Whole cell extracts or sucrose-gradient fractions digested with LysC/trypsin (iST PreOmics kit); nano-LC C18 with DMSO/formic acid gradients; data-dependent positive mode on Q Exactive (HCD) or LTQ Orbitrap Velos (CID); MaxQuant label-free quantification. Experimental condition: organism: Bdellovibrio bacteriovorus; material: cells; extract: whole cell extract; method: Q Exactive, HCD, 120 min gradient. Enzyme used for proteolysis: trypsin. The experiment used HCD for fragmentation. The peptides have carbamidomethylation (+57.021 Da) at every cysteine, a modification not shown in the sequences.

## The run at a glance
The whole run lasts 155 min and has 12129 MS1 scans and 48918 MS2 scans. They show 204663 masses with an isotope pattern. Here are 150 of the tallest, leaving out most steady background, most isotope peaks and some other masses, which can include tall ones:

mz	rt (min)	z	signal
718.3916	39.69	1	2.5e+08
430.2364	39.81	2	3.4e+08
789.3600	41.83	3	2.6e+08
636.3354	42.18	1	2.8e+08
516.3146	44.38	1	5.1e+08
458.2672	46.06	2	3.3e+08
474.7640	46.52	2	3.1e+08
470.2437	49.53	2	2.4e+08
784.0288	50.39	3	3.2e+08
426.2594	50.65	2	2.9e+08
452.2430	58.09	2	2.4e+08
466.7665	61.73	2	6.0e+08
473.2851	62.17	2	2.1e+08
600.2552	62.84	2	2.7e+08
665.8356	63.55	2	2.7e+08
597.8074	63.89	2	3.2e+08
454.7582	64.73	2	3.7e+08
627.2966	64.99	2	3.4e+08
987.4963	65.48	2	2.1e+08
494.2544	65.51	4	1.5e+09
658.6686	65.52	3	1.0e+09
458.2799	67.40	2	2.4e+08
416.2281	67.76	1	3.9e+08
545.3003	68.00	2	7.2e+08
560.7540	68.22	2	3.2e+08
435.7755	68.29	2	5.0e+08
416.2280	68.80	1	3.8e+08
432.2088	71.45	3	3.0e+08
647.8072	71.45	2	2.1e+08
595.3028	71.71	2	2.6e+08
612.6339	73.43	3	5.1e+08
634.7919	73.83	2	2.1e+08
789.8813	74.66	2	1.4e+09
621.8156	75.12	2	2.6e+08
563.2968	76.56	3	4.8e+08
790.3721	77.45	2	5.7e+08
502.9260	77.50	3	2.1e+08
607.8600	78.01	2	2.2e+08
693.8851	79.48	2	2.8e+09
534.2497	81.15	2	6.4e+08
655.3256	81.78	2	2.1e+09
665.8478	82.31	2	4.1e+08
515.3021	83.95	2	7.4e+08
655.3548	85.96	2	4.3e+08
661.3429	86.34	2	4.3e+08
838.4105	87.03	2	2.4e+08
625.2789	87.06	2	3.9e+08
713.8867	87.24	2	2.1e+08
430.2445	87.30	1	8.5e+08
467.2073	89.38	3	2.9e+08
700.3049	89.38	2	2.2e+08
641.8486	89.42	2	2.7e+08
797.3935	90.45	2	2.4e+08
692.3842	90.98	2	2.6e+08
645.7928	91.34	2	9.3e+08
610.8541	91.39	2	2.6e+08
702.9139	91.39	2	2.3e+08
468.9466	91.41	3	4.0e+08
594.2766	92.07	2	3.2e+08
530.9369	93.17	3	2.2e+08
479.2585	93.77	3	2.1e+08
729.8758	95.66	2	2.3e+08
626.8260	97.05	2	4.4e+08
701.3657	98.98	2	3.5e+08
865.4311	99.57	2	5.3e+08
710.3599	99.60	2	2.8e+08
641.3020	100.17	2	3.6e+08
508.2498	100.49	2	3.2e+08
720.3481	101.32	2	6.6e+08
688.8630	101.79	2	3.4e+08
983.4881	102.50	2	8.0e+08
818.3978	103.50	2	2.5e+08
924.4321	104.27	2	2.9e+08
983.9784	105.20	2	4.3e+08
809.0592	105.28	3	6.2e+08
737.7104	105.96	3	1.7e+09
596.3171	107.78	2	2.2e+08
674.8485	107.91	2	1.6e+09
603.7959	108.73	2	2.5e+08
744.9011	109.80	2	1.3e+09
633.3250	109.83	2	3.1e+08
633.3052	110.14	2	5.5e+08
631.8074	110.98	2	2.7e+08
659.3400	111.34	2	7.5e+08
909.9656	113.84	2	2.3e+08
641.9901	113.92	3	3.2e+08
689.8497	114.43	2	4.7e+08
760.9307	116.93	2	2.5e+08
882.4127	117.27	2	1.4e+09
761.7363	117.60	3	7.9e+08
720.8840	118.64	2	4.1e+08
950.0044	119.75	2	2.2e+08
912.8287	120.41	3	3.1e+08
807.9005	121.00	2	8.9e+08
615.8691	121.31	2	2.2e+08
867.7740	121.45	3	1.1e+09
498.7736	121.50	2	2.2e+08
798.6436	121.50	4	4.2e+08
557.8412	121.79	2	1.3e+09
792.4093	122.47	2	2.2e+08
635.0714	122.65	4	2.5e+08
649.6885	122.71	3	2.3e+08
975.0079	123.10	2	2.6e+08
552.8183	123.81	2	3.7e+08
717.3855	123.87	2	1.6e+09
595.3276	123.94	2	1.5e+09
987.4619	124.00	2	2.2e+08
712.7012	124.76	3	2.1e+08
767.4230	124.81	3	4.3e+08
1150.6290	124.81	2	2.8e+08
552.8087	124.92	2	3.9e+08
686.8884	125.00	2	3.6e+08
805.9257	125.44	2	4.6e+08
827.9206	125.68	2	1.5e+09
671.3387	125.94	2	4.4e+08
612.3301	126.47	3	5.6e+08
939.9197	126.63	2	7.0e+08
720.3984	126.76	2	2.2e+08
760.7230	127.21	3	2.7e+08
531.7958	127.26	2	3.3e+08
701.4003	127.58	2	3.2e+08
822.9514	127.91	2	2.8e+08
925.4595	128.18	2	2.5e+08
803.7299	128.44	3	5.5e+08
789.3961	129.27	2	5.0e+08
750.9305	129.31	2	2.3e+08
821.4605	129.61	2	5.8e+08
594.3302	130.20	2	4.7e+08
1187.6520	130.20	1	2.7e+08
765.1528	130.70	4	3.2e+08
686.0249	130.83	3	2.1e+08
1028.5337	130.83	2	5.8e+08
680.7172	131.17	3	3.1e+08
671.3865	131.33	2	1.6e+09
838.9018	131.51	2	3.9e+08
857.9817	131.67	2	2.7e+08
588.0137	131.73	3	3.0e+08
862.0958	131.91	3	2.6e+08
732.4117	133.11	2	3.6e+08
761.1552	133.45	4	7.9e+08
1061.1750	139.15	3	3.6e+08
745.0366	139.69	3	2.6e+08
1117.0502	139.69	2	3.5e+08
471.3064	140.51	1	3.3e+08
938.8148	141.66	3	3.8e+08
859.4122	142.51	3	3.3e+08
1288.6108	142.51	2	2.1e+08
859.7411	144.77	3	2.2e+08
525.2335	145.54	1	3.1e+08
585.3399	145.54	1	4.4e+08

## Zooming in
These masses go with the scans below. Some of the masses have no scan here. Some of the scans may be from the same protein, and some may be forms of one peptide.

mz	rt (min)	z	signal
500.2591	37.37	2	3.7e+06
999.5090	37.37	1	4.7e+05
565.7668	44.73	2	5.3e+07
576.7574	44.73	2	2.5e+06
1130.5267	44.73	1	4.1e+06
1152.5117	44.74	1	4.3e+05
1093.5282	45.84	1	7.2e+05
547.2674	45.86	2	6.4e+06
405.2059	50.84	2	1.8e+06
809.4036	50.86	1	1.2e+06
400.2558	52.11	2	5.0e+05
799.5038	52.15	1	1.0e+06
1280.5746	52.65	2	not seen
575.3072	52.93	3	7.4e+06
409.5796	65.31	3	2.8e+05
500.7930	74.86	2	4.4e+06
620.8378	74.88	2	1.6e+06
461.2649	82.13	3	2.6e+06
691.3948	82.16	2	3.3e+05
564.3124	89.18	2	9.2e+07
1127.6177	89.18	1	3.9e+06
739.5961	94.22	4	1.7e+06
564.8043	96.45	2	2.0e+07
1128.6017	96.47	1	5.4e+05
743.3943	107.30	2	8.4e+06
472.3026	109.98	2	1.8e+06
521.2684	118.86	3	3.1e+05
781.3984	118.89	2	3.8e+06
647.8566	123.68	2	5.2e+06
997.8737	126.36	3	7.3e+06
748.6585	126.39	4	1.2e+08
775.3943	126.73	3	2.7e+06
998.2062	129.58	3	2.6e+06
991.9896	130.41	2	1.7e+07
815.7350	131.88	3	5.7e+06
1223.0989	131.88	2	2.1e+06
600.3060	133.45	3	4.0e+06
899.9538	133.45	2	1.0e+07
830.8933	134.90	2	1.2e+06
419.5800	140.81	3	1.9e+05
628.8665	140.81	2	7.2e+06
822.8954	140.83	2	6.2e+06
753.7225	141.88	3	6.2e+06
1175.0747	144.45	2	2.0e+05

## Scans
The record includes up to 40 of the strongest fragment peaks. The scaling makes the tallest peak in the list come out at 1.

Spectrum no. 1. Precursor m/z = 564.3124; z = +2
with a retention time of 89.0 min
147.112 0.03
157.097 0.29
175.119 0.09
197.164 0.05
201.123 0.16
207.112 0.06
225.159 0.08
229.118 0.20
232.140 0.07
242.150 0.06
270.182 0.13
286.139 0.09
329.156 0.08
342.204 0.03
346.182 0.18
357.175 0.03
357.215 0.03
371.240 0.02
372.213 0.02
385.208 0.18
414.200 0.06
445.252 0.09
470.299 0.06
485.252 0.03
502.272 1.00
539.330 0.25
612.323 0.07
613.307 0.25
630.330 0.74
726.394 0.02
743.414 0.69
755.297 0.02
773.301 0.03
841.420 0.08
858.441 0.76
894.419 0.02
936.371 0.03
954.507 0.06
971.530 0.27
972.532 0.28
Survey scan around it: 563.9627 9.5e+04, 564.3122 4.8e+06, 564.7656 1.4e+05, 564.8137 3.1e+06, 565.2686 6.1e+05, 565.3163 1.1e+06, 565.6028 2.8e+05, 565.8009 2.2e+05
ID: GVLDLQGVNGR
Confidence: 0.99
Source protein: Small ribosomal subunit protein uS12 (rpsL, Q6MJ11)
Fragment assignments: 175.119 y1, 232.140 y2, 346.182 y3, 445.252 y4, 502.272 y5, 630.330 y6, 743.414 y7, 372.213 y7^2, 858.441 y8, 971.530 y9, 157.097 b2, 270.182 b3, 385.208 b4, 329.156 y3-NH3, 613.307 y6-NH3, 726.394 y7-NH3, 841.420 y8-NH3, 954.507 y9-NH3, 357.215 a4, 201.123 internal LD-CO, 229.118 internal LD, 242.150 internal LQ, 342.204 internal LDL, 357.175 internal DLQ, 414.200 internal DLQG, 972.532 y9 isotope

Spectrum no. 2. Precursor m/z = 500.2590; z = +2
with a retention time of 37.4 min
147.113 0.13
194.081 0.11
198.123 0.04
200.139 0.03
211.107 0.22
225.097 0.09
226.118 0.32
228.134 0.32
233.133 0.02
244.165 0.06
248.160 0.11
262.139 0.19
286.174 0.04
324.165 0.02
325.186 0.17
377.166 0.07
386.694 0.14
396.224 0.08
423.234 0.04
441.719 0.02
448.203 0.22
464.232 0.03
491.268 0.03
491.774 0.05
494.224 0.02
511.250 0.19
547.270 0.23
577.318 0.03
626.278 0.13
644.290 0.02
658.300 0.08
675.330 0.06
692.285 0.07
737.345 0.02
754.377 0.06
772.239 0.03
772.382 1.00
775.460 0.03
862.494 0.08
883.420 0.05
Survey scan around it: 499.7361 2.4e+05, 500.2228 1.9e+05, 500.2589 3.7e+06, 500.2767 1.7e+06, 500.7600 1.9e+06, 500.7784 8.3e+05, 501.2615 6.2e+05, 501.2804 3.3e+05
ID: VQPQVADDK
Confidence: 0.99
Source protein: Nucleotide-binding protein Bd0338 (Bd0338, Q6MQW5)
Fragment assignments: 147.113 y1, 262.139 y2, 377.166 y3, 448.203 y4, 547.270 y5, 675.330 y6, 772.382 y7, 386.694 y7^2, 228.134 b2, 325.186 b3, 658.300 y6-NH3, 754.377 y7-H2O, 883.420 y8-NH3, 441.719 y8-H2O^2, 211.107 b2-NH3, 200.139 a2, 198.123 internal QP-CO, 226.118 internal QP, 396.224 internal PQVA, 511.250 internal PQVAD, 626.278 internal PQVADD
Likely also present: HSVVISETK (2+), giving 225.097 b2, 248.160 y2, 324.165 b3, 423.234 b4, 464.232 y4, 577.318 y5

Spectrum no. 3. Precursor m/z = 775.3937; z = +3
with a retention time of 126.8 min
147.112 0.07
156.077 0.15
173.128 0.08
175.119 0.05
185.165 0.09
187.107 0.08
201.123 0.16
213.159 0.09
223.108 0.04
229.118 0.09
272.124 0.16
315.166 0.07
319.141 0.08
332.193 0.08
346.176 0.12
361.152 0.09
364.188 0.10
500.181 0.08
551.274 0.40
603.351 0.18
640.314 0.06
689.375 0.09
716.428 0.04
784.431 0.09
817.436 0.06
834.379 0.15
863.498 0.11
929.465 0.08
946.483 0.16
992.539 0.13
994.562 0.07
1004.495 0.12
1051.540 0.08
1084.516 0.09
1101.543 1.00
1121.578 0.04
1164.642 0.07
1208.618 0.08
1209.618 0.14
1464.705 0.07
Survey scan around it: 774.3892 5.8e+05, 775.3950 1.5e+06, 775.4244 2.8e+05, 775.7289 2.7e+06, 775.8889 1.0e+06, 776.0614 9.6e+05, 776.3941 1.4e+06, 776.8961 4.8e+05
ID: LSNGFEVISYIPGIGHNLQEH
Confidence: 0.90
Source protein: Small ribosomal subunit protein uS12 (rpsL, Q6MJ11)
Fragment assignments: 156.077 y1, 640.314 y5, 834.379 y7, 1004.495 y9, 1101.543 y10, 551.274 y10^2, 1464.705 y13, 201.123 b2, 315.166 b3, 1084.516 y10-NH3, 929.465 b9-H2O, 173.128 a2, 185.165 internal VI-CO, 213.159 internal VI, 229.118 internal EV, 319.141 internal NGF, 346.176 internal ISY-H2O, 364.188 internal ISY

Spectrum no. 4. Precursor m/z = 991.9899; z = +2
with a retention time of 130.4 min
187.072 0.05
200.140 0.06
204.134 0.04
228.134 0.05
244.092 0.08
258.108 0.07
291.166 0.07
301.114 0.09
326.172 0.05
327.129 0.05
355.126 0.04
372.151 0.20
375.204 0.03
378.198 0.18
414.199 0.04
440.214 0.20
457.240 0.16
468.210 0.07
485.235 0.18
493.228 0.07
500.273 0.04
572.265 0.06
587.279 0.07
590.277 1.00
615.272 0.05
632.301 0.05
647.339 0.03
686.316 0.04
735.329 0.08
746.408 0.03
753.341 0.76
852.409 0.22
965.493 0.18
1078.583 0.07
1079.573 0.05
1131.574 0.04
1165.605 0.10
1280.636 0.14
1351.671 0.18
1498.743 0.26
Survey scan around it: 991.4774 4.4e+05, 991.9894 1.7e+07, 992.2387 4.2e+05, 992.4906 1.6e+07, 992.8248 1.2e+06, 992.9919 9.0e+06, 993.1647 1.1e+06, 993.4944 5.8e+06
ID: AGENIFADSLLVYPDSSGK
Confidence: 0.99
Source protein: Uncharacterized protein (Bd3529, Q6MHL2)
Fragment assignments: 204.134 y2, 291.166 y3, 378.198 y4, 493.228 y5, 590.277 y6, 753.341 y7, 852.409 y8, 965.493 y9, 1078.583 y10, 1165.605 y11, 1280.636 y12, 1351.671 y13, 1498.743 y14, 258.108 b3, 372.151 b4, 485.235 b5, 632.301 b6, 1131.574 b11, 572.265 y6-H2O, 735.329 y7-H2O, 355.126 b4-NH3, 468.210 b5-NH3, 615.272 b6-NH3, 686.316 b7-NH3, 457.240 a5, 187.072 internal GE, 200.140 internal NI-CO, 228.134 internal NI, 244.092 internal EN, 301.114 internal GEN, 375.204 internal NIF, 414.199 internal GENI

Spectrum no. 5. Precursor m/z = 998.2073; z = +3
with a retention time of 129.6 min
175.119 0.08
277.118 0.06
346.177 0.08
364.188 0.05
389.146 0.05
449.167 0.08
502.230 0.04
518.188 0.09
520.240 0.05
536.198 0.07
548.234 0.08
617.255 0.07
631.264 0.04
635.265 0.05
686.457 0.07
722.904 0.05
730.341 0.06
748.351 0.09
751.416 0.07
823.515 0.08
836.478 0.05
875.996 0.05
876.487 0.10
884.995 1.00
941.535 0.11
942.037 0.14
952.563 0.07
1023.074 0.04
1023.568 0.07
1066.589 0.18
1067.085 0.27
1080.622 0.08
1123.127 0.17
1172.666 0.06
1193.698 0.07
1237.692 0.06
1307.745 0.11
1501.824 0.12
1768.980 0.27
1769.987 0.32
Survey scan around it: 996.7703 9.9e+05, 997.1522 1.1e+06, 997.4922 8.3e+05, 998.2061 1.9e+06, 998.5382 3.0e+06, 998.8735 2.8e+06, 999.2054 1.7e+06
ID: LSN[Deamidated]GFEVISYIPGIGHNLQEHSVVLIR
Confidence: 0.80
Source protein: Small ribosomal subunit protein uS12 (rpsL, Q6MJ11), if the peptide is right
Fragment assignments: 175.119 y1, 686.457 y6, 823.515 y7, 952.563 y8, 1080.622 y9, 1193.698 y10, 1307.745 y11, 722.904 y12^2, 1501.824 y13, 751.416 y13^2, 836.478 y15^2, 1768.980 y16, 884.995 y16^2, 941.535 y17^2, 1023.074 y18^2, 1066.589 y19^2, 1123.127 y20^2, 1172.666 y21^2, 520.240 b5, 748.351 b7, 875.996 y16-H2O^2, 876.487 y16-NH3^2, 502.230 b5-H2O, 730.341 b7-H2O, 277.118 internal FE, 346.177 internal ISY-H2O, 364.188 internal ISY, 449.167 internal N[Deamidated]GFE, 942.037 y17^2 isotope, 1023.568 y18^2 isotope, 1067.085 y19^2 isotope, 1769.987 y16 isotope

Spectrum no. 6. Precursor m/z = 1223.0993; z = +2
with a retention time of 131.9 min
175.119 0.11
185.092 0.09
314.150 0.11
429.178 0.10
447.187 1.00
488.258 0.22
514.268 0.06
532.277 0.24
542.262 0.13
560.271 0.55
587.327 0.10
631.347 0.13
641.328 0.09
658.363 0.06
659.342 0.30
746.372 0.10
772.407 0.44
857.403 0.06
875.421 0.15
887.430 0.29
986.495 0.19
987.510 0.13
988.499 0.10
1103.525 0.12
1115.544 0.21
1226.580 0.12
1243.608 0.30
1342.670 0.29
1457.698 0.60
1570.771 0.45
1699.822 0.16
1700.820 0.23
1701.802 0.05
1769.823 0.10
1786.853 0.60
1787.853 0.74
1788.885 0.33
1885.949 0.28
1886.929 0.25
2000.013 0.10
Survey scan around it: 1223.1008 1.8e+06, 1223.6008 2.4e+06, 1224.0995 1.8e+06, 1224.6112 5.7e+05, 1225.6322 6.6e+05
ID: PSFDIVSEIDVQEVDNAVNQAR
Confidence: 0.99
Source protein: Nucleotide-binding protein Bd0338 (Bd0338, Q6MQW5)
Fragment assignments: 175.119 y1, 488.258 y4, 587.327 y5, 658.363 y6, 772.407 y7, 887.430 y8, 986.495 y9, 1115.544 y10, 1243.608 y11, 1342.670 y12, 1457.698 y13, 1570.771 y14, 1699.822 y15, 1786.853 y16, 185.092 b2, 447.187 b4, 560.271 b5, 659.342 b6, 746.372 b7, 875.421 b8, 988.499 b9, 1103.525 b10, 1226.580 y11-NH3, 314.150 b3-H2O, 429.178 b4-H2O, 542.262 b5-H2O, 641.328 b6-H2O, 857.403 b8-H2O, 1769.823 b16-H2O, 532.277 a5, 631.347 a6, 1700.820 y15 isotope, 1787.853 y16 isotope

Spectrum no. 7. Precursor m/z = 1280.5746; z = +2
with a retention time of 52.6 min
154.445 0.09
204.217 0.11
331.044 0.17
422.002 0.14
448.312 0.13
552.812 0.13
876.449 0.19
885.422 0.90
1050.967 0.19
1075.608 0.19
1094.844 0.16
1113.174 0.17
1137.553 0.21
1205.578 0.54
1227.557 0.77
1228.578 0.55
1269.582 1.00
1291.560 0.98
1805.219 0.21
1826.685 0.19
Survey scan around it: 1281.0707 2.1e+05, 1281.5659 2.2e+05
ID: no reliable match

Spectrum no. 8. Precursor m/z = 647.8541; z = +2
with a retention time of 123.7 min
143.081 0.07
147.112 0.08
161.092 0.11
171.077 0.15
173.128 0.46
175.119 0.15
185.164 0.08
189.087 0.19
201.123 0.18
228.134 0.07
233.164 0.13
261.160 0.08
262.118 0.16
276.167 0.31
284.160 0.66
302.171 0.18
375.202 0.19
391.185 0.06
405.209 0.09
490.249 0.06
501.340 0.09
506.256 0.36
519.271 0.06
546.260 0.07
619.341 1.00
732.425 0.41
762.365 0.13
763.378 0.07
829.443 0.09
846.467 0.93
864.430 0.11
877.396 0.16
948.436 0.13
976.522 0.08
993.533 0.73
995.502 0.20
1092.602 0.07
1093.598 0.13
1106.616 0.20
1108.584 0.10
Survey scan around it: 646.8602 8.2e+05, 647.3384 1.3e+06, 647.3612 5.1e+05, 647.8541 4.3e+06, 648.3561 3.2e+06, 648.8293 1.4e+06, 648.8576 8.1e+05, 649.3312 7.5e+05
ID: STLFNIITETR
Confidence: 0.99
Source protein: GTPase Der (engA, Q6MLR3)
Fragment assignments: 175.119 y1, 276.167 y2, 405.209 y3, 506.256 y4, 619.341 y5, 732.425 y6, 846.467 y7, 993.533 y8, 1106.616 y9, 189.087 b2, 302.171 b3, 829.443 y7-NH3, 171.077 b2-H2O, 284.160 b3-H2O, 546.260 b5-NH3, 161.092 a2, 228.134 internal NI, 233.164 internal LF-CO, 261.160 internal LF, 262.118 internal FN, 375.202 internal LFN

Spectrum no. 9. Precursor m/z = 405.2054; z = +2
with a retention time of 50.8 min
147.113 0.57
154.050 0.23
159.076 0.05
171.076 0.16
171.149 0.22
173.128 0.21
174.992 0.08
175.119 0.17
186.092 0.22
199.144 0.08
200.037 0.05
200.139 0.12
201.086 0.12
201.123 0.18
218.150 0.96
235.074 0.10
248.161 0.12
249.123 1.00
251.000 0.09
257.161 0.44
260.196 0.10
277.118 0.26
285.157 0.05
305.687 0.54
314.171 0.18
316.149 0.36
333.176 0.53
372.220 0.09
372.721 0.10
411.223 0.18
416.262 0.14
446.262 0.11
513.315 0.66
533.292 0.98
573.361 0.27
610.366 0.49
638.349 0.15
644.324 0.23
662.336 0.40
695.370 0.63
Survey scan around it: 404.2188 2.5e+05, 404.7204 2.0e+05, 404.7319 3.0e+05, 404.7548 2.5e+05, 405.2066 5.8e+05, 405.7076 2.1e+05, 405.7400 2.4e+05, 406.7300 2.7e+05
ID: FESIDAK
Confidence: 0.99
Source protein: Uncharacterized protein (Bd3529, Q6MHL2)
Fragment assignments: 147.113 y1, 218.150 y2, 333.176 y3, 446.262 y4, 533.292 y5, 662.336 y6, 277.118 b2, 200.139 y2-H2O, 201.123 y2-NH3, 316.149 y3-NH3, 644.324 y6-H2O, 249.123 a2
Likely also present: IGGGIYTK (2+), giving 248.161 y2, 285.157 b4, 411.223 y3, 638.349 y6, 695.370 y7

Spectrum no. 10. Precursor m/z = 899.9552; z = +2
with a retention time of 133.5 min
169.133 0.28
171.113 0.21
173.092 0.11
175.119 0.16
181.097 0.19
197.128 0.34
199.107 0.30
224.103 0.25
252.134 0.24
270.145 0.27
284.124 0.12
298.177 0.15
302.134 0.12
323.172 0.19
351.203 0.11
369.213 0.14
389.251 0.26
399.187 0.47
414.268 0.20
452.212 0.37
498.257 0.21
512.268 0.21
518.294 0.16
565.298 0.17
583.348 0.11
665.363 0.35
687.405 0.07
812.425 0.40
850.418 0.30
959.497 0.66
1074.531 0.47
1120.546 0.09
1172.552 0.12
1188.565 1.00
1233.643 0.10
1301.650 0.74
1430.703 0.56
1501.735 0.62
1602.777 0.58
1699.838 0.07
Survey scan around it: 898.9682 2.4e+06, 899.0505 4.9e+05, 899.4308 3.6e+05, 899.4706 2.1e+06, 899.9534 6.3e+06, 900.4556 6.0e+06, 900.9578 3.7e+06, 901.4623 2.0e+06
ID: VPTAELNDFFFETIR
Confidence: 0.99
Source protein: GTPase Der (engA, Q6MLR3)
Fragment assignments: 175.119 y1, 389.251 y3, 518.294 y4, 665.363 y5, 812.425 y6, 959.497 y7, 1074.531 y8, 1188.565 y9, 1301.650 y10, 1430.703 y11, 1501.735 y12, 1602.777 y13, 1699.838 y14, 850.418 y14^2, 197.128 b2, 298.177 b3, 369.213 b4, 498.257 b5, 351.203 b4-H2O, 169.133 a2, 171.113 internal PT-CO, 173.092 internal TA, 181.097 internal PT-H2O, 199.107 internal PT, 252.134 internal PTA-H2O, 270.145 internal PTA, 284.124 internal TAE-H2O, 302.134 internal TAE, 399.187 internal PTAE, 512.268 internal PTAEL

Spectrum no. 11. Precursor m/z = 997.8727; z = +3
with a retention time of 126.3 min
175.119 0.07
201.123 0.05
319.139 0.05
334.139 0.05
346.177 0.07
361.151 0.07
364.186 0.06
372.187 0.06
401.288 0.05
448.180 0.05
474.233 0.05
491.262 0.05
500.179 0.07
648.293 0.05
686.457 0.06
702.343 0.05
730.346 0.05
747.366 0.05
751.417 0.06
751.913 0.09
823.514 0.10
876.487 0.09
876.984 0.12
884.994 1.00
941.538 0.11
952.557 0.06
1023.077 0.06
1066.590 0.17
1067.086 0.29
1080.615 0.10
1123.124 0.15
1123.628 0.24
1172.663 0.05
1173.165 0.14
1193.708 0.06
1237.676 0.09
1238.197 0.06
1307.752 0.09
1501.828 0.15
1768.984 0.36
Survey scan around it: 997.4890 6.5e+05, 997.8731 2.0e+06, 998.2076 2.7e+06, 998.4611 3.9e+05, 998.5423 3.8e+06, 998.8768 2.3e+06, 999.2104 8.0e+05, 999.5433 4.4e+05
Relative to scan 3, this peptide measures about 667.44 Da heavier. The peaks in common include scan 3's b2. Moved by the same mass, divided by the ion's charge: scan 3's y1 to 823.514 (y7 here), y5 to 1307.752 (y11 here), y7 to 1501.828 (y13 here), y10 to 1768.984 (y16 here), y10^2 to 884.994 (y16^2 here).
ID: LSNGFEVISYIPGIGHNLQEHSVVLIR
Confidence: 0.99
Source protein: Small ribosomal subunit protein uS12 (rpsL, Q6MJ11)
Fragment assignments: 175.119 y1, 401.288 y3, 686.457 y6, 823.514 y7, 952.557 y8, 1080.615 y9, 1193.708 y10, 1307.752 y11, 1501.828 y13, 751.417 y13^2, 1768.984 y16, 884.994 y16^2, 941.538 y17^2, 1023.077 y18^2, 1066.590 y19^2, 1123.124 y20^2, 1172.663 y21^2, 201.123 b2, 372.187 b4, 648.293 b6, 747.366 b7, 876.487 y16-NH3^2, 730.346 b7-NH3, 319.139 internal NGF, 334.139 internal GFE, 346.177 internal ISY-H2O, 364.186 internal ISY, 448.180 internal NGFE, 751.913 y13^2 isotope, 876.984 y16-NH3^2 isotope, 1067.086 y19^2 isotope, 1123.628 y20^2 isotope, 1173.165 y21^2 isotope

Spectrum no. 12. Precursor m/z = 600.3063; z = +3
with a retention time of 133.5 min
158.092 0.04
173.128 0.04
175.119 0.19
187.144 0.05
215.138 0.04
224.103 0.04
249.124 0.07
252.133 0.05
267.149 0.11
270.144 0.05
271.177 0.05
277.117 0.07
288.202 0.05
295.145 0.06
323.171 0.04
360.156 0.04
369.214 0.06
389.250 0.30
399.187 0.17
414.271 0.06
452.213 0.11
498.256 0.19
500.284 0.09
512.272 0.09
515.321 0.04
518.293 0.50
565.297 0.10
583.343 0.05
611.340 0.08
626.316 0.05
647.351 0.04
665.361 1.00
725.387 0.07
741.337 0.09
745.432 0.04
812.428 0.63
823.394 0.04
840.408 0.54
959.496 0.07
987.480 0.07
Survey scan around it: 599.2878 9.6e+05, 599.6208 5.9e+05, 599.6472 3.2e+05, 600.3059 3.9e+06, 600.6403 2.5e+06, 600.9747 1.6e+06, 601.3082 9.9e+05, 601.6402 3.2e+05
The same neutral mass as scan 10, in a different charge state and at about the same time. Recurring here: scan 10's b4, b5, y1, y3, y4, y5, y6 and y7.
ID: VPTAELNDFFFETIR
Confidence: 0.99
Source protein: GTPase Der (engA, Q6MLR3)
Fragment assignments: 175.119 y1, 288.202 y2, 389.250 y3, 518.293 y4, 665.361 y5, 812.428 y6, 959.496 y7, 369.214 b4, 498.256 b5, 611.340 b6, 725.387 b7, 840.408 b8, 987.480 b9, 158.092 y1-NH3, 271.177 y2-NH3, 500.284 y4-H2O, 647.351 y5-H2O, 583.343 a6, 187.144 internal TI-CO, 215.138 internal TI, 249.124 internal FE-CO, 252.133 internal PTA-H2O, 267.149 internal FF-CO, 270.144 internal PTA, 277.117 internal FE, 295.145 internal FF, 399.187 internal PTAE, 512.272 internal PTAEL, 626.316 internal PTAELN

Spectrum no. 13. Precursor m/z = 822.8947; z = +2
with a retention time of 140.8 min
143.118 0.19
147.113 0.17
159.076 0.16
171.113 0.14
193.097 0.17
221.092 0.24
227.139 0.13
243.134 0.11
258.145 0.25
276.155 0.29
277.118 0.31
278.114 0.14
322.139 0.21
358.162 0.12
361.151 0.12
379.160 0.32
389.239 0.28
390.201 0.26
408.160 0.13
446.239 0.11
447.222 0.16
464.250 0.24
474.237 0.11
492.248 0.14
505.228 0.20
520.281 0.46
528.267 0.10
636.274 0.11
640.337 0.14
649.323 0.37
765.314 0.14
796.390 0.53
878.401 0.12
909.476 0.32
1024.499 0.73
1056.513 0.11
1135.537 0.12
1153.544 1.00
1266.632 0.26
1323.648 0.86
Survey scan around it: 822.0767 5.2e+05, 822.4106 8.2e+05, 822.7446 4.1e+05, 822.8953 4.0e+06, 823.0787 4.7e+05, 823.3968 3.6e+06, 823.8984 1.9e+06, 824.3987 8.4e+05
ID: TGYGLEDLFEMIEK
Confidence: 0.99
Source protein: GTPase Der (engA, Q6MLR3)
Fragment assignments: 147.113 y1, 276.155 y2, 389.239 y3, 520.281 y4, 649.323 y5, 796.390 y6, 909.476 y7, 1024.499 y8, 1153.544 y9, 1266.632 y10, 1323.648 y11, 159.076 b2, 322.139 b3, 379.160 b4, 492.248 b5, 258.145 y2-H2O, 446.239 y7-H2O^2, 1135.537 y9-H2O, 361.151 b4-H2O, 474.237 b5-H2O, 464.250 a5, 143.118 internal GL-CO, 171.113 internal GL, 193.097 internal GY-CO, 221.092 internal GY, 243.134 internal LE, 277.118 internal FE, 278.114 internal GYG, 358.162 internal LED, 390.201 internal LFE, 408.160 internal FEM, 505.228 internal EDLF

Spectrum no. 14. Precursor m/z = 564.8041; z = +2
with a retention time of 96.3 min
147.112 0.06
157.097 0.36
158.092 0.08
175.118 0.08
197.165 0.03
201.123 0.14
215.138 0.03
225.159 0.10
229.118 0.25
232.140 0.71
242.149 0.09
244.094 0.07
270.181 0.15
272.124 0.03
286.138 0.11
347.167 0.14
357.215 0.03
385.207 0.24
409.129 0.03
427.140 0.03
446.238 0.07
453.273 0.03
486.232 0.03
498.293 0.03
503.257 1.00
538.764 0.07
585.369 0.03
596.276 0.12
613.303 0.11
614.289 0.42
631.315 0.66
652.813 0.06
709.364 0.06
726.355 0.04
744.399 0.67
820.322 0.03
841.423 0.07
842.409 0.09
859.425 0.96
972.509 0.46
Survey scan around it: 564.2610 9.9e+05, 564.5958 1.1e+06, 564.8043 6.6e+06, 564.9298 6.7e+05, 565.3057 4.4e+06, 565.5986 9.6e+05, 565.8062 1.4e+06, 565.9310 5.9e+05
Against scan 1, the neutral mass is about 0.98 Da heavier. Shared peaks include scan 1's b2, b3, b4, y1 and y2. Moved by the same mass: that scan's y3 to 347.167, y4 to 446.238, y5 to 503.257, y6 to 631.315, y7 to 744.399.
ID: GVLDLQGVN[Deamidated]GR
Confidence: 0.99
Source protein: Small ribosomal subunit protein uS12 (rpsL, Q6MJ11)
Fragment assignments: 175.118 y1, 232.140 y2, 347.167 y3, 446.238 y4, 503.257 y5, 631.315 y6, 744.399 y7, 859.425 y8, 972.509 y9, 157.097 b2, 270.181 b3, 385.207 b4, 498.293 b5, 158.092 y1-NH3, 486.232 y5-NH3, 614.289 y6-NH3, 357.215 a4, 201.123 internal LD-CO, 229.118 internal LD, 242.149 internal LQ, 272.124 internal GVN[Deamidated]

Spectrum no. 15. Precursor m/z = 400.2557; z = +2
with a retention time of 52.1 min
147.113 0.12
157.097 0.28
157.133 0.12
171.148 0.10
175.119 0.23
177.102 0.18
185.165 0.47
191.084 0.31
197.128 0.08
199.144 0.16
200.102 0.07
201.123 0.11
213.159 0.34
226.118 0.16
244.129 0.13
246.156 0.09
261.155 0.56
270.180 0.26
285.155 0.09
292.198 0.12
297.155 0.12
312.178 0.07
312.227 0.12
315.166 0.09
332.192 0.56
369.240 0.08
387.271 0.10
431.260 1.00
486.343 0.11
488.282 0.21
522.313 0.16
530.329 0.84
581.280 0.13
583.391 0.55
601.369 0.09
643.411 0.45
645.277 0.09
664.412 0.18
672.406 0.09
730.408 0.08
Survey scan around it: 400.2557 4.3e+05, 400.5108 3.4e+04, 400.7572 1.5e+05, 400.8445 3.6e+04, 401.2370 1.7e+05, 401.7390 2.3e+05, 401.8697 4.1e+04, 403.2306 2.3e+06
ID: GVIVVANK
Confidence: 0.99
Source protein: GTPase Der (engA, Q6MLR3)
Fragment assignments: 147.113 y1, 261.155 y2, 332.192 y3, 431.260 y4, 530.329 y5, 643.411 y6, 157.097 b2, 270.180 b3, 244.129 y2-NH3, 315.166 y3-NH3, 171.148 internal VV-CO, 185.165 internal VI-CO, 199.144 internal VV, 213.159 internal VI, 285.155 internal VAN, 312.227 internal VIV

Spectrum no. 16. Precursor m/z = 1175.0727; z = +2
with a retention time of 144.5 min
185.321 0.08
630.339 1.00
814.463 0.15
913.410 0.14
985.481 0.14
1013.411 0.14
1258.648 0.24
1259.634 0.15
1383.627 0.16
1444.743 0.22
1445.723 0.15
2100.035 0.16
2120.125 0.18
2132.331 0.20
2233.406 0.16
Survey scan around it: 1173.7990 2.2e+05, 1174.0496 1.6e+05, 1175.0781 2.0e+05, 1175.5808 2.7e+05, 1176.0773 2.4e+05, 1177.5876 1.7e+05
ID: DLIAEDTFWSEDLALPMAVGR
Confidence: 0.60
Source protein: Cell division protein FtsK (ftsK, Q6MRN4), if the peptide is right
Fragment assignments: 630.339 y6, 814.463 y8, 1258.648 y12, 1444.743 y13, 2100.035 b19-H2O

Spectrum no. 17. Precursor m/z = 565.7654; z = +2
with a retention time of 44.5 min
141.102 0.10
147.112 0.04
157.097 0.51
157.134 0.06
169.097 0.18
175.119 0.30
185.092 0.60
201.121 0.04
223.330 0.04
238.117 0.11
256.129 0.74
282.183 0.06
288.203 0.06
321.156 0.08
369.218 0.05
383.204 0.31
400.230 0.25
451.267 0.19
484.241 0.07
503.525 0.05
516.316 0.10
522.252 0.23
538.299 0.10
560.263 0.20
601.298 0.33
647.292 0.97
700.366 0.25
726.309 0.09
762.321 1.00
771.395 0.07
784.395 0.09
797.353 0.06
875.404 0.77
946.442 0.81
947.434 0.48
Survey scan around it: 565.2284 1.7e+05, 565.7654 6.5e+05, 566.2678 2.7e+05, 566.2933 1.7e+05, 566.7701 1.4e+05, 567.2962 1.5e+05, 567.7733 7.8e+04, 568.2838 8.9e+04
ID: SPALDSCPQR
Confidence: 0.99
Source protein: Small ribosomal subunit protein uS12 (rpsL, Q6MJ11)
Fragment assignments: 175.119 y1, 400.230 y3, 560.263 y4, 647.292 y5, 762.321 y6, 875.404 y7, 946.442 y8, 522.252 y9^2, 185.092 b2, 256.129 b3, 369.218 b4, 484.241 b5, 383.204 y3-NH3, 238.117 b3-H2O, 157.097 a2, 141.102 internal PA-CO, 169.097 internal PA, 282.183 internal PAL
Likely also present: IRDTDVAQASSEM[Oxidation]TR (3+), giving 601.298 b5, 700.366 b6, 726.309 y6, 771.395 b7

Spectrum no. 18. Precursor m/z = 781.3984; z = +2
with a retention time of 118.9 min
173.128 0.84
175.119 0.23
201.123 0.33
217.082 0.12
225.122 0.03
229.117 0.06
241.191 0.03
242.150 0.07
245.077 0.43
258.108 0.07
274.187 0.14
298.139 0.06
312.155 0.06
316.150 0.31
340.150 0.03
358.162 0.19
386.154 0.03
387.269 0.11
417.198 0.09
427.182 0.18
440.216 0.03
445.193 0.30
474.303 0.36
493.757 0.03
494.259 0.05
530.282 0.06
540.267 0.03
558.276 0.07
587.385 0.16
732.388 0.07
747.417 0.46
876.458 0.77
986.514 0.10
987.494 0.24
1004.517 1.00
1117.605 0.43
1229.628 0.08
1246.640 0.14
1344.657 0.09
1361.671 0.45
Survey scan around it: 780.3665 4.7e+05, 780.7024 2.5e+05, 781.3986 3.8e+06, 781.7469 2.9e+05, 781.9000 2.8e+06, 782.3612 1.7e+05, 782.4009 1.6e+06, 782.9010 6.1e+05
ID: SIDELQECISLVR
Confidence: 0.99
Source protein: Nucleotide-binding protein Bd0338 (Bd0338, Q6MQW5)
Fragment assignments: 175.119 y1, 274.187 y2, 387.269 y3, 474.303 y4, 587.385 y5, 747.417 y6, 876.458 y7, 1004.517 y8, 1117.605 y9, 1246.640 y10, 1361.671 y11, 201.123 b2, 316.150 b3, 445.193 b4, 558.276 b5, 986.514 y8-H2O, 987.494 y8-NH3, 493.757 y8-H2O^2, 1229.628 y10-NH3, 298.139 b3-H2O, 427.182 b4-H2O, 540.267 b5-H2O, 173.128 a2, 417.198 a4, 530.282 a5, 217.082 internal DE-CO, 229.117 internal ID, 242.150 internal LQ, 245.077 internal DE, 258.108 internal QE, 340.150 internal IDE-H2O, 358.162 internal IDE

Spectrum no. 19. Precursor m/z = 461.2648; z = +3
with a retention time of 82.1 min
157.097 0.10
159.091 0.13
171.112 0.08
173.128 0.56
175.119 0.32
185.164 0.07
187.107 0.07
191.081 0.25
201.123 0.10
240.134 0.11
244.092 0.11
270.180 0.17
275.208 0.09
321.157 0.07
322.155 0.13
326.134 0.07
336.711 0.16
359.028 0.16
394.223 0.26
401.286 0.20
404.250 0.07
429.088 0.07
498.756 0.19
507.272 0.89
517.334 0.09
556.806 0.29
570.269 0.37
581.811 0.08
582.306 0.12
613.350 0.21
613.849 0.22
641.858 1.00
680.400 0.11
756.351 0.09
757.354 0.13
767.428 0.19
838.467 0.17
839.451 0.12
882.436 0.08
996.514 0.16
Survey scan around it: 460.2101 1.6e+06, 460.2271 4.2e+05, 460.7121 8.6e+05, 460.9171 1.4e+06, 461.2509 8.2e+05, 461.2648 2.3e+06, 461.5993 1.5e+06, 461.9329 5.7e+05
ID: VGLVPEDRDIIR
Confidence: 0.99
Source protein: GTPase Der (engA, Q6MLR3)
Fragment assignments: 175.119 y1, 401.286 y3, 336.711 y5^2, 394.223 y6^2, 507.272 y8^2, 556.806 y9^2, 613.350 y10^2, 641.858 y11^2, 157.097 b2, 270.180 b3, 996.514 y8-NH3, 498.756 y8-NH3^2, 171.112 internal GL, 613.849 y10^2 isotope

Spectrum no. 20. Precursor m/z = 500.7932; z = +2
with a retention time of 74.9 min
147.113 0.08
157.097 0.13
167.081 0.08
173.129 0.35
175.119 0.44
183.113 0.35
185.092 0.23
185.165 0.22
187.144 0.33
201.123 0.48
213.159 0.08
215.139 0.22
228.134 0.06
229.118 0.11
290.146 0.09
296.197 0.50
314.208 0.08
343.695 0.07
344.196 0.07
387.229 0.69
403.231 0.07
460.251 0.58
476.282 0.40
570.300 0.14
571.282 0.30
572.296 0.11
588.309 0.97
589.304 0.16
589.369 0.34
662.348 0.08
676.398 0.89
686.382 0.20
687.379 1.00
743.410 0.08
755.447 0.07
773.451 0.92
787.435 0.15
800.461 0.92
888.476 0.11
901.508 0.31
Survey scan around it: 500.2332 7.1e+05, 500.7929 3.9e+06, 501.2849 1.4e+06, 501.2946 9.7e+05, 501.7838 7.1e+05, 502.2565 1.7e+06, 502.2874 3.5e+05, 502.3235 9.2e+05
ID: VTLVQGIDR
Confidence: 0.99
Source protein: Nucleotide-binding protein Bd0338 (Bd0338, Q6MQW5)
Fragment assignments: 175.119 y1, 290.146 y2, 403.231 y3, 460.251 y4, 588.309 y5, 687.379 y6, 344.196 y6^2, 800.461 y7, 901.508 y8, 201.123 b2, 314.208 b3, 570.300 y5-H2O, 571.282 y5-NH3, 183.113 b2-H2O, 296.197 b3-H2O, 173.129 a2, 185.165 internal LV-CO, 187.144 internal TL-CO, 213.159 internal LV, 215.139 internal TL, 228.134 internal VQ, 229.118 internal ID

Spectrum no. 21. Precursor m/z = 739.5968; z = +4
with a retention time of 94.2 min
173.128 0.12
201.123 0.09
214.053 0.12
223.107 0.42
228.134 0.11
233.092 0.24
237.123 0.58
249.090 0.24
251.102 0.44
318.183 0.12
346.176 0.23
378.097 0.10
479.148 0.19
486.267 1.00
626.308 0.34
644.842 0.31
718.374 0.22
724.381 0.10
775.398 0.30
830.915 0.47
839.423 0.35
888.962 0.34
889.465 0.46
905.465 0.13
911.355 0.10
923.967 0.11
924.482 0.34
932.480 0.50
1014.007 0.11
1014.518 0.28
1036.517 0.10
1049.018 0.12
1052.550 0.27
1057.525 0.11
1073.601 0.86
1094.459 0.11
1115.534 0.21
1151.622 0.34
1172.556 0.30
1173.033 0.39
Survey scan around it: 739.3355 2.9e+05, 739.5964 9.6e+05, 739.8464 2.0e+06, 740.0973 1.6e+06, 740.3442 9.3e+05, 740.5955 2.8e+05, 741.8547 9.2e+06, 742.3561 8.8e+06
ID: YSITM[Oxidation]DDSYSVQNFHVQSLTHPNQK
Confidence: 0.99
Source protein: Uncharacterized protein (Bd3529, Q6MHL2)
Fragment assignments: 486.267 y4, 724.381 y6, 924.482 y8, 1052.550 y9, 1151.622 y10, 644.842 y11^2, 718.374 y12^2, 775.398 y13^2, 839.423 y14^2, 888.962 y15^2, 932.480 y16^2, 1014.007 y17^2, 1057.525 y18^2, 1172.556 y20^2, 251.102 b2, 830.915 y14-NH3^2, 923.967 y16-NH3^2, 1049.018 y18-NH3^2, 233.092 b2-H2O, 346.176 b3-H2O, 911.355 b8-H2O, 223.107 a2, 173.128 internal SI-CO, 201.123 internal SI, 228.134 internal VQ, 249.090 internal TM[Oxidation], 378.097 internal M[Oxidation]DD, 479.148 internal TM[Oxidation]DD, 889.465 y15^2 isotope

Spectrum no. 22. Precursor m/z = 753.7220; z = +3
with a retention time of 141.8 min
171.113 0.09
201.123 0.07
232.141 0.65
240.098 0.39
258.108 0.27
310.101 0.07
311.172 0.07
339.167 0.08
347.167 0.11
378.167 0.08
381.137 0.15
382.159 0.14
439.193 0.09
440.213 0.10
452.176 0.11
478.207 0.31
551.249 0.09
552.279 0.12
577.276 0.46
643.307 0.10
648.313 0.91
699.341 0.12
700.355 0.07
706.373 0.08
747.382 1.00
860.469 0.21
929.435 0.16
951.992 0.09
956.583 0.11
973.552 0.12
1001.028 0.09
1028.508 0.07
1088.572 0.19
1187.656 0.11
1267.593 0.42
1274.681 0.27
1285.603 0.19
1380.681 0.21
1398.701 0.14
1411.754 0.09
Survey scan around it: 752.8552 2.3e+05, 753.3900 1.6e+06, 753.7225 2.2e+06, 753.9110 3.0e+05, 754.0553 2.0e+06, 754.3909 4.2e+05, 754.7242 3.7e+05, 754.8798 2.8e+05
ID: EQVTEFLHSVDLIVAVMDGR picked at isotope +1
Confidence: 0.99
Source protein: GTPase Der (engA, Q6MLR3)
Fragment assignments: 232.141 y2, 347.167 y3, 478.207 y4, 577.276 y5, 648.313 y6, 747.382 y7, 860.469 y8, 973.552 y9, 1088.572 y10, 1187.656 y11, 1274.681 y12, 1411.754 y13, 706.373 y13^2, 1001.028 y18^2, 258.108 b2, 1285.603 b11, 643.307 b11^2, 1398.701 b12, 240.098 b2-H2O, 339.167 b3-H2O, 440.213 b4-H2O, 1267.593 b11-H2O, 1380.681 b12-H2O, 171.113 internal VA, 201.123 internal VT, 378.167 internal TEF, 439.193 internal HSVD

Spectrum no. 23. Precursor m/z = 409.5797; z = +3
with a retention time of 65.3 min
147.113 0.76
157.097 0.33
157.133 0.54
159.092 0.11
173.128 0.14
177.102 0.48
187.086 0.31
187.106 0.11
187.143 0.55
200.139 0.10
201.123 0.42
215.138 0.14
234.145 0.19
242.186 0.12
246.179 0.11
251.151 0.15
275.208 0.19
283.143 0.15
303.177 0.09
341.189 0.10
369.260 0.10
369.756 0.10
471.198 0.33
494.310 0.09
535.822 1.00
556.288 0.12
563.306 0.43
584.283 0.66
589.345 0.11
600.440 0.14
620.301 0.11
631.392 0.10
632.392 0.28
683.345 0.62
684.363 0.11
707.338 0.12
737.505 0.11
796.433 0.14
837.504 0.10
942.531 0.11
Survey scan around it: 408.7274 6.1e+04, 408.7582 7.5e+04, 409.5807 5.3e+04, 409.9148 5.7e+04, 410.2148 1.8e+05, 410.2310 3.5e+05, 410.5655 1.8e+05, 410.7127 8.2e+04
ID: GVGFEHLVLKK
Confidence: 0.98
Source protein: Uncharacterized protein (Bd3529, Q6MHL2)
Fragment assignments: 147.113 y1, 275.208 y2, 600.440 y5, 737.505 y6, 369.260 y6^2, 535.822 y9^2, 157.097 b2, 471.198 internal GFEH

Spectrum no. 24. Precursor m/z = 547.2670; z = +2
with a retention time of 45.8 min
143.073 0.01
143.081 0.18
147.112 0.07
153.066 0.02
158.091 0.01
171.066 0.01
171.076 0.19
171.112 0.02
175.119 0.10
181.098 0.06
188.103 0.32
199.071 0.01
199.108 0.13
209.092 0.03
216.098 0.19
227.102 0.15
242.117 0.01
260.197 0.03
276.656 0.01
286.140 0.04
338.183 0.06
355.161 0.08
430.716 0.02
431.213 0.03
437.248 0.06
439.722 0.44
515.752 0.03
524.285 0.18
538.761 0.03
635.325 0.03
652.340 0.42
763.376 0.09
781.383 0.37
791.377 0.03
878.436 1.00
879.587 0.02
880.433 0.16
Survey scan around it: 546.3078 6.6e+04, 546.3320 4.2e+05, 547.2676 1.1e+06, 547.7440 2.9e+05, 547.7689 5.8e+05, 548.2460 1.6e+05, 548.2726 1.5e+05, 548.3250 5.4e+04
ID: NTPEQSVYR
Confidence: 0.99
Source protein: Uncharacterized protein (Bd3529, Q6MHL2)
Fragment assignments: 175.119 y1, 338.183 y2, 437.248 y3, 524.285 y4, 652.340 y5, 781.383 y6, 878.436 y7, 439.722 y7^2, 216.098 b2, 158.091 y1-NH3, 763.376 y6-H2O, 430.716 y7-H2O^2, 199.071 b2-NH3, 188.103 a2, 171.112 internal TP-CO, 181.098 internal TP-H2O, 199.108 internal TP, 209.092 internal PE-H2O, 227.102 internal PE, 355.161 internal PEQ

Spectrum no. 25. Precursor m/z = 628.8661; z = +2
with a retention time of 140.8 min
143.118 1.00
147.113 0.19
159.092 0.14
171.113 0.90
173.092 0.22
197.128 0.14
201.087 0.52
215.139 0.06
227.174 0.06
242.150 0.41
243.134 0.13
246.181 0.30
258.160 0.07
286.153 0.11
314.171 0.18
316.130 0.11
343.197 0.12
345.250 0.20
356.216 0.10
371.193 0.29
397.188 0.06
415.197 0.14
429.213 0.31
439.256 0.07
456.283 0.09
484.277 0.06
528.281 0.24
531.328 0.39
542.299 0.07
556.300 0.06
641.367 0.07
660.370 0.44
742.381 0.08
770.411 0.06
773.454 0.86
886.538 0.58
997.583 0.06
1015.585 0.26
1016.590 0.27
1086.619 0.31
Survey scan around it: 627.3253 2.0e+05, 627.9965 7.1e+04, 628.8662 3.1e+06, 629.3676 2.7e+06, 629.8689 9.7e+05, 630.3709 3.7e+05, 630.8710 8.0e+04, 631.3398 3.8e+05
ID: GLAEILEWVVK
Confidence: 0.99
Source protein: GTPase Der (engA, Q6MLR3)
Fragment assignments: 147.113 y1, 246.181 y2, 345.250 y3, 531.328 y4, 660.370 y5, 773.454 y6, 886.538 y7, 1015.585 y8, 1086.619 y9, 171.113 b2, 242.150 b3, 371.193 b4, 484.277 b5, 143.118 a2, 343.197 a4, 456.283 a5, 173.092 internal AE-CO, 201.087 internal AE, 215.139 internal EI-CO, 227.174 internal IL, 243.134 internal EI, 258.160 internal WV-CO, 286.153 internal WV, 314.171 internal LAE, 316.130 internal EW, 356.216 internal EIL, 397.188 internal EWV-H2O, 415.197 internal EWV, 429.213 internal LEW, 528.281 internal LEWV, 542.299 internal ILEW, 159.092 W immonium, 1016.590 y8 isotope

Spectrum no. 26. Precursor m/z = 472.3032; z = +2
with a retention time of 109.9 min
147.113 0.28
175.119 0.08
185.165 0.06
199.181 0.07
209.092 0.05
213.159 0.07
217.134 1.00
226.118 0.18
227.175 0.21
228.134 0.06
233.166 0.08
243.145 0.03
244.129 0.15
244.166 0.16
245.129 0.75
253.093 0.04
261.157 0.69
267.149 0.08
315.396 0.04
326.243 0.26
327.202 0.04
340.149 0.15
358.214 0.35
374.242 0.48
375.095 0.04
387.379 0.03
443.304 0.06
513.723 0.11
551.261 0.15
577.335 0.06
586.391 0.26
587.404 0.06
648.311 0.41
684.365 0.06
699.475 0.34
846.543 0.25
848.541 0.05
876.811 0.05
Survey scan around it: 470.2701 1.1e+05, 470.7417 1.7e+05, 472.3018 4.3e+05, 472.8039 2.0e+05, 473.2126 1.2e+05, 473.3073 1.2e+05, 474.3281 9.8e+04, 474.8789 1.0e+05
ID: PFLLVINK
Confidence: 0.99
Source protein: GTPase Der (engA, Q6MLR3)
Fragment assignments: 147.113 y1, 261.157 y2, 374.242 y3, 586.391 y5, 699.475 y6, 846.543 y7, 245.129 b2, 358.214 b3, 243.145 y2-H2O, 244.129 y2-NH3, 217.134 a2, 185.165 internal LV-CO, 199.181 internal LL-CO, 213.159 internal LV, 227.175 internal LL, 228.134 internal IN, 326.243 internal LLV, 327.202 internal VIN

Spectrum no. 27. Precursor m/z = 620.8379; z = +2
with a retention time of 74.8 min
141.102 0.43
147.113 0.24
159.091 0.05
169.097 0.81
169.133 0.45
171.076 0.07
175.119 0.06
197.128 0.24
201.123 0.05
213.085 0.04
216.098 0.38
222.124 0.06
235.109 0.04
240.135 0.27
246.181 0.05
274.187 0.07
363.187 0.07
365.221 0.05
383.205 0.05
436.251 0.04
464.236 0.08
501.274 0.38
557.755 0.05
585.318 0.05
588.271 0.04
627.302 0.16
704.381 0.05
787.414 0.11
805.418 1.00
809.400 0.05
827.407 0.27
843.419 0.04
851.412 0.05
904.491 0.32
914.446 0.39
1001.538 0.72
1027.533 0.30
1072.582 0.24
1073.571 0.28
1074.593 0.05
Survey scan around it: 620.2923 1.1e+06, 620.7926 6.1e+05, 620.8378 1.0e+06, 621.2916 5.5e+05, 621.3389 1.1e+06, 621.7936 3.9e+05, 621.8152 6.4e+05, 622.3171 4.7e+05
ID: APAPVWGTTNVK
Confidence: 0.99
Source protein: GTPase Der (engA, Q6MLR3)
Fragment assignments: 147.113 y1, 246.181 y2, 805.418 y7, 904.491 y8, 1001.538 y9, 501.274 y9^2, 1072.582 y10, 585.318 y11^2, 169.097 b2, 240.135 b3, 436.251 b5, 787.414 y7-H2O, 222.124 b3-H2O, 141.102 a2, 169.133 internal PV-CO, 197.128 internal PV, 365.221 internal PAPV, 383.205 internal PVW, 159.091 W immonium
Likely also present: TNLSSLYTSEK (2+), giving 216.098 b2, 363.187 y3, 464.236 y4, 627.302 y5, 914.446 y8, 1027.533 y9

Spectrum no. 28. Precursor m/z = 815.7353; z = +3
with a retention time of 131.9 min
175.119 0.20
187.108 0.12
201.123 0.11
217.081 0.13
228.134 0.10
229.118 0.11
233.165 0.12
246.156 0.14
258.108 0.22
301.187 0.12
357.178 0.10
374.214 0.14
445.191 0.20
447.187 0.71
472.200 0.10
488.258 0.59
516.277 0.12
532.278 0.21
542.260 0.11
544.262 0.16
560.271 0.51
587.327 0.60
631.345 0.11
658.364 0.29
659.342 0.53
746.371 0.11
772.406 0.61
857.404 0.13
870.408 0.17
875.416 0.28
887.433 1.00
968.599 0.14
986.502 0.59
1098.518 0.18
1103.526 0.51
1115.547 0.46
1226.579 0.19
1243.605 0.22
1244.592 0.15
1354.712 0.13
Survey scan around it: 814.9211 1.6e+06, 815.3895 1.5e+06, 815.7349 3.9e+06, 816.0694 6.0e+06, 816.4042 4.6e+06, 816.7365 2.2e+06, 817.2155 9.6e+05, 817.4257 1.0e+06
Same neutral mass as scan 6, at another charge and at about the same time. Recurring here: that scan's y4, y5, y6, y7, y8, y9, y10 and y11.
ID: PSFDIVSEIDVQEVDNAVNQAR
Confidence: 0.99
Source protein: Nucleotide-binding protein Bd0338 (Bd0338, Q6MQW5)
Fragment assignments: 175.119 y1, 246.156 y2, 374.214 y3, 488.258 y4, 587.327 y5, 658.364 y6, 772.406 y7, 887.433 y8, 986.502 y9, 1115.547 y10, 1243.605 y11, 447.187 b4, 560.271 b5, 659.342 b6, 746.371 b7, 875.416 b8, 1103.526 b10, 870.408 y8-NH3, 1098.518 y10-NH3, 1226.579 y11-NH3, 542.260 b5-H2O, 857.404 b8-H2O, 532.278 a5, 631.345 a6, 187.108 internal VS, 201.123 internal DI-CO, 217.081 internal SE, 228.134 internal VQ, 229.118 internal DI, 258.108 internal QE, 357.178 internal VQE, 445.191 internal SEID, 472.200 internal DVQE

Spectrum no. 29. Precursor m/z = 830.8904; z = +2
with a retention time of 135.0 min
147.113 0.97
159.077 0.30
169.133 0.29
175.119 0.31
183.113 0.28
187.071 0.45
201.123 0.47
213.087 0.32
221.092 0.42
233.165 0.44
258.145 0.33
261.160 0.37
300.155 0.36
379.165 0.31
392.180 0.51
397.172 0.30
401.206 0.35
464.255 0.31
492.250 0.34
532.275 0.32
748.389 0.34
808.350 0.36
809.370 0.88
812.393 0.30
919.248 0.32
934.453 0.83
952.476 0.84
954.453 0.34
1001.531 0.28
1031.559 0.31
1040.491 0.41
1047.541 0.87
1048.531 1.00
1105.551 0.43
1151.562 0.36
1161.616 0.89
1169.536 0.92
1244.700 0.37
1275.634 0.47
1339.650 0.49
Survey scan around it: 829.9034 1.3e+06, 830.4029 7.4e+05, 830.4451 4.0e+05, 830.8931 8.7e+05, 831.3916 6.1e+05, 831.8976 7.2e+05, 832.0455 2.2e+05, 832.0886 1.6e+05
Compared with scan 13, this peptide measures about 15.99 Da heavier. The peaks in common include scan 13's b2, b4, b5 and y1. Shifted by that mass: scan 13's y6 to 812.393, y8 to 1040.491, y9 to 1169.536, y11 to 1339.650.
ID: TGYGLEDLFEM[Oxidation]IEK
Confidence: 0.99
Source protein: GTPase Der (engA, Q6MLR3)
Fragment assignments: 147.113 y1, 812.393 y6, 1040.491 y8, 1169.536 y9, 1339.650 y11, 159.077 b2, 379.165 b4, 492.250 b5, 258.145 y2-H2O, 748.389 y6-CH4SO, 1105.551 y9-CH4SO, 464.255 a5, 300.155 internal GLE

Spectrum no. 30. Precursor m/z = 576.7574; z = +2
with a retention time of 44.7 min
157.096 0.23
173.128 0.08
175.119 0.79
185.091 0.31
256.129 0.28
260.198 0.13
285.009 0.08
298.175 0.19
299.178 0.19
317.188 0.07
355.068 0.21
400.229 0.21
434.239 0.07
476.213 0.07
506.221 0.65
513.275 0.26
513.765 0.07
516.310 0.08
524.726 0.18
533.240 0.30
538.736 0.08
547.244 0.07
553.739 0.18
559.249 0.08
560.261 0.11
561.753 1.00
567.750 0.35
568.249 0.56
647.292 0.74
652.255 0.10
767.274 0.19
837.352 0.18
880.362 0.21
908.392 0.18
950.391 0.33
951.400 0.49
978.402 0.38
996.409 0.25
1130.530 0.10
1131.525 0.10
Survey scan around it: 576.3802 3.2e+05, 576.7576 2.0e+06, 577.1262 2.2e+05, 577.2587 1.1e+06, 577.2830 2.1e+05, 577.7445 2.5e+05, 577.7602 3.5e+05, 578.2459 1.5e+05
Relative to scan 17, this peptide measures about 21.98 Da heavier. The peaks in common include scan 17's b2, b3, y1, y3, y4 and y5. Moved by the same mass, divided by the ion's charge: scan 17's b5 to 506.221, y9^2 to 533.240.
ID: SPALDSCPQR with a sodium ion in place of a proton (+21.982 Da); the site is not settled
Confidence: 0.90
Source protein: Small ribosomal subunit protein uS12 (rpsL, Q6MJ11)
Fragment assignments: 175.119 y1, 400.229 y3, 560.261 y4, 647.292 y5, 533.240 y9^2, 185.091 b2, 256.129 b3, 506.221 b5, 978.402 b9, 767.274 y6-NH3, 880.362 y7-NH3, 951.400 y8-NH3, 524.726 y9-NH3^2, 157.096 a2, 567.750 precursor-H2O^2, 568.249 precursor-NH3^2

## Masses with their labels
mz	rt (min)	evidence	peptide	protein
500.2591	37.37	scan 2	VQPQVADDK	Bd0338
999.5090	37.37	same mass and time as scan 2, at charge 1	VQPQVADDK	Bd0338
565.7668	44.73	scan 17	SPALDSCPQR	rpsL
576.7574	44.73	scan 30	SPALDSCPQR and a sodium ion in place of a proton (+21.982 Da), position not fixed by the fragments	rpsL
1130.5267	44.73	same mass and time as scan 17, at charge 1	SPALDSCPQR	rpsL
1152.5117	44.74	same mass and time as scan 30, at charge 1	SPALDSCPQR, carrying a sodium ion in place of a proton (+21.982 Da) at an undetermined site	rpsL
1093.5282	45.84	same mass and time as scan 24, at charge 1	NTPEQSVYR	Uncharacterized protein (Q6MHL2)
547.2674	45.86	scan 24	NTPEQSVYR	Uncharacterized protein (Q6MHL2)
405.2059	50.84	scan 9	FESIDAK	Uncharacterized protein (Q6MHL2)
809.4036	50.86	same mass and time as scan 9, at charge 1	FESIDAK	Uncharacterized protein (Q6MHL2)
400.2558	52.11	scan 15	GVIVVANK	engA
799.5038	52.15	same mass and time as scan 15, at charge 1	GVIVVANK	engA
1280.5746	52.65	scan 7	unlabelled	-
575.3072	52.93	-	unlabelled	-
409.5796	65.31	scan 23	GVGFEHLVLKK	Uncharacterized protein (Q6MHL2)
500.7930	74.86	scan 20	VTLVQGIDR	Bd0338
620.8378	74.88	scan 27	APAPVWGTTNVK	engA
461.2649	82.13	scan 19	VGLVPEDRDIIR	engA
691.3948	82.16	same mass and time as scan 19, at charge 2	VGLVPEDRDIIR	engA
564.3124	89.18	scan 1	GVLDLQGVNGR	rpsL
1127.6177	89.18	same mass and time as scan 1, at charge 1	GVLDLQGVNGR	rpsL
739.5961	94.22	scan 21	YSITM[Oxidation]DDSYSVQNFHVQSLTHPNQK	Uncharacterized protein (Q6MHL2)
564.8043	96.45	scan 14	GVLDLQGVN[Deamidated]GR	rpsL
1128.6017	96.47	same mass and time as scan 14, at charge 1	GVLDLQGVN[Deamidated]GR	rpsL
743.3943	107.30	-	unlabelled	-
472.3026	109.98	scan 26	PFLLVINK	engA
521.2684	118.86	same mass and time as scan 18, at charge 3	SIDELQECISLVR	Bd0338
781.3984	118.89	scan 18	SIDELQECISLVR	Bd0338
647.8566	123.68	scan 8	STLFNIITETR	engA
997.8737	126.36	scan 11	LSNGFEVISYIPGIGHNLQEHSVVLIR	rpsL
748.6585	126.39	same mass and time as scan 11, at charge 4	LSNGFEVISYIPGIGHNLQEHSVVLIR	rpsL
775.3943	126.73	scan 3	LSNGFEVISYIPGIGHNLQEH	rpsL
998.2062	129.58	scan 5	LSN[Deamidated]GFEVISYIPGIGHNLQEHSVVLIR (uncertain)	rpsL, if the peptide is right
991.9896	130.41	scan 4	AGENIFADSLLVYPDSSGK	Uncharacterized protein (Q6MHL2)
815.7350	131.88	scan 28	PSFDIVSEIDVQEVDNAVNQAR	Bd0338
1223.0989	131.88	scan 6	PSFDIVSEIDVQEVDNAVNQAR	Bd0338
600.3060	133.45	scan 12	VPTAELNDFFFETIR	engA
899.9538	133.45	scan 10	VPTAELNDFFFETIR	engA
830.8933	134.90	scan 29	TGYGLEDLFEM[Oxidation]IEK	engA
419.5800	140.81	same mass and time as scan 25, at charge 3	GLAEILEWVVK	engA
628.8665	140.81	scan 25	GLAEILEWVVK	engA
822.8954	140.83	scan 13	TGYGLEDLFEMIEK	engA
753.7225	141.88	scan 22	EQVTEFLHSVDLIVAVMDGR picked at isotope +1	engA
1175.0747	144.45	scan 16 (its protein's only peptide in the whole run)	DLIAEDTFWSEDLALPMAVGR (uncertain)	ftsK, if the peptide is right (rests on one peptide)

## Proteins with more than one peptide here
- Scans 1, 3, 11, 14, 17 and 30: 4 peptides of Small ribosomal subunit protein uS12 (rpsL, Q6MJ11). These scans cover residues 21-30, 57-83 and 100-110 of its 124 residues. Scan 5 may belong here too.
- Scans 2, 6, 18, 20 and 28: 4 peptides of Nucleotide-binding protein Bd0338 (Bd0338, Q6MQW5). These scans cover residues 2-23, 94-102, 119-127 and 134-146 of its 161 residues.
- Scans 4, 9, 21, 23 and 24: 5 peptides of Uncharacterized protein (Bd3529, Q6MHL2). These scans cover residues 13-42, 48-72 and 134-149 of its 178 residues.
- Scans 8, 10, 12, 13, 15, 19, 22, 25, 26, 27 and 29: 9 peptides of GTPase Der (engA, Q6MLR3). These scans cover residues 24-34, 81-112, 120-127, 158-168, 293-300, 338-351, 360-374 and 376-387 of its 449 residues.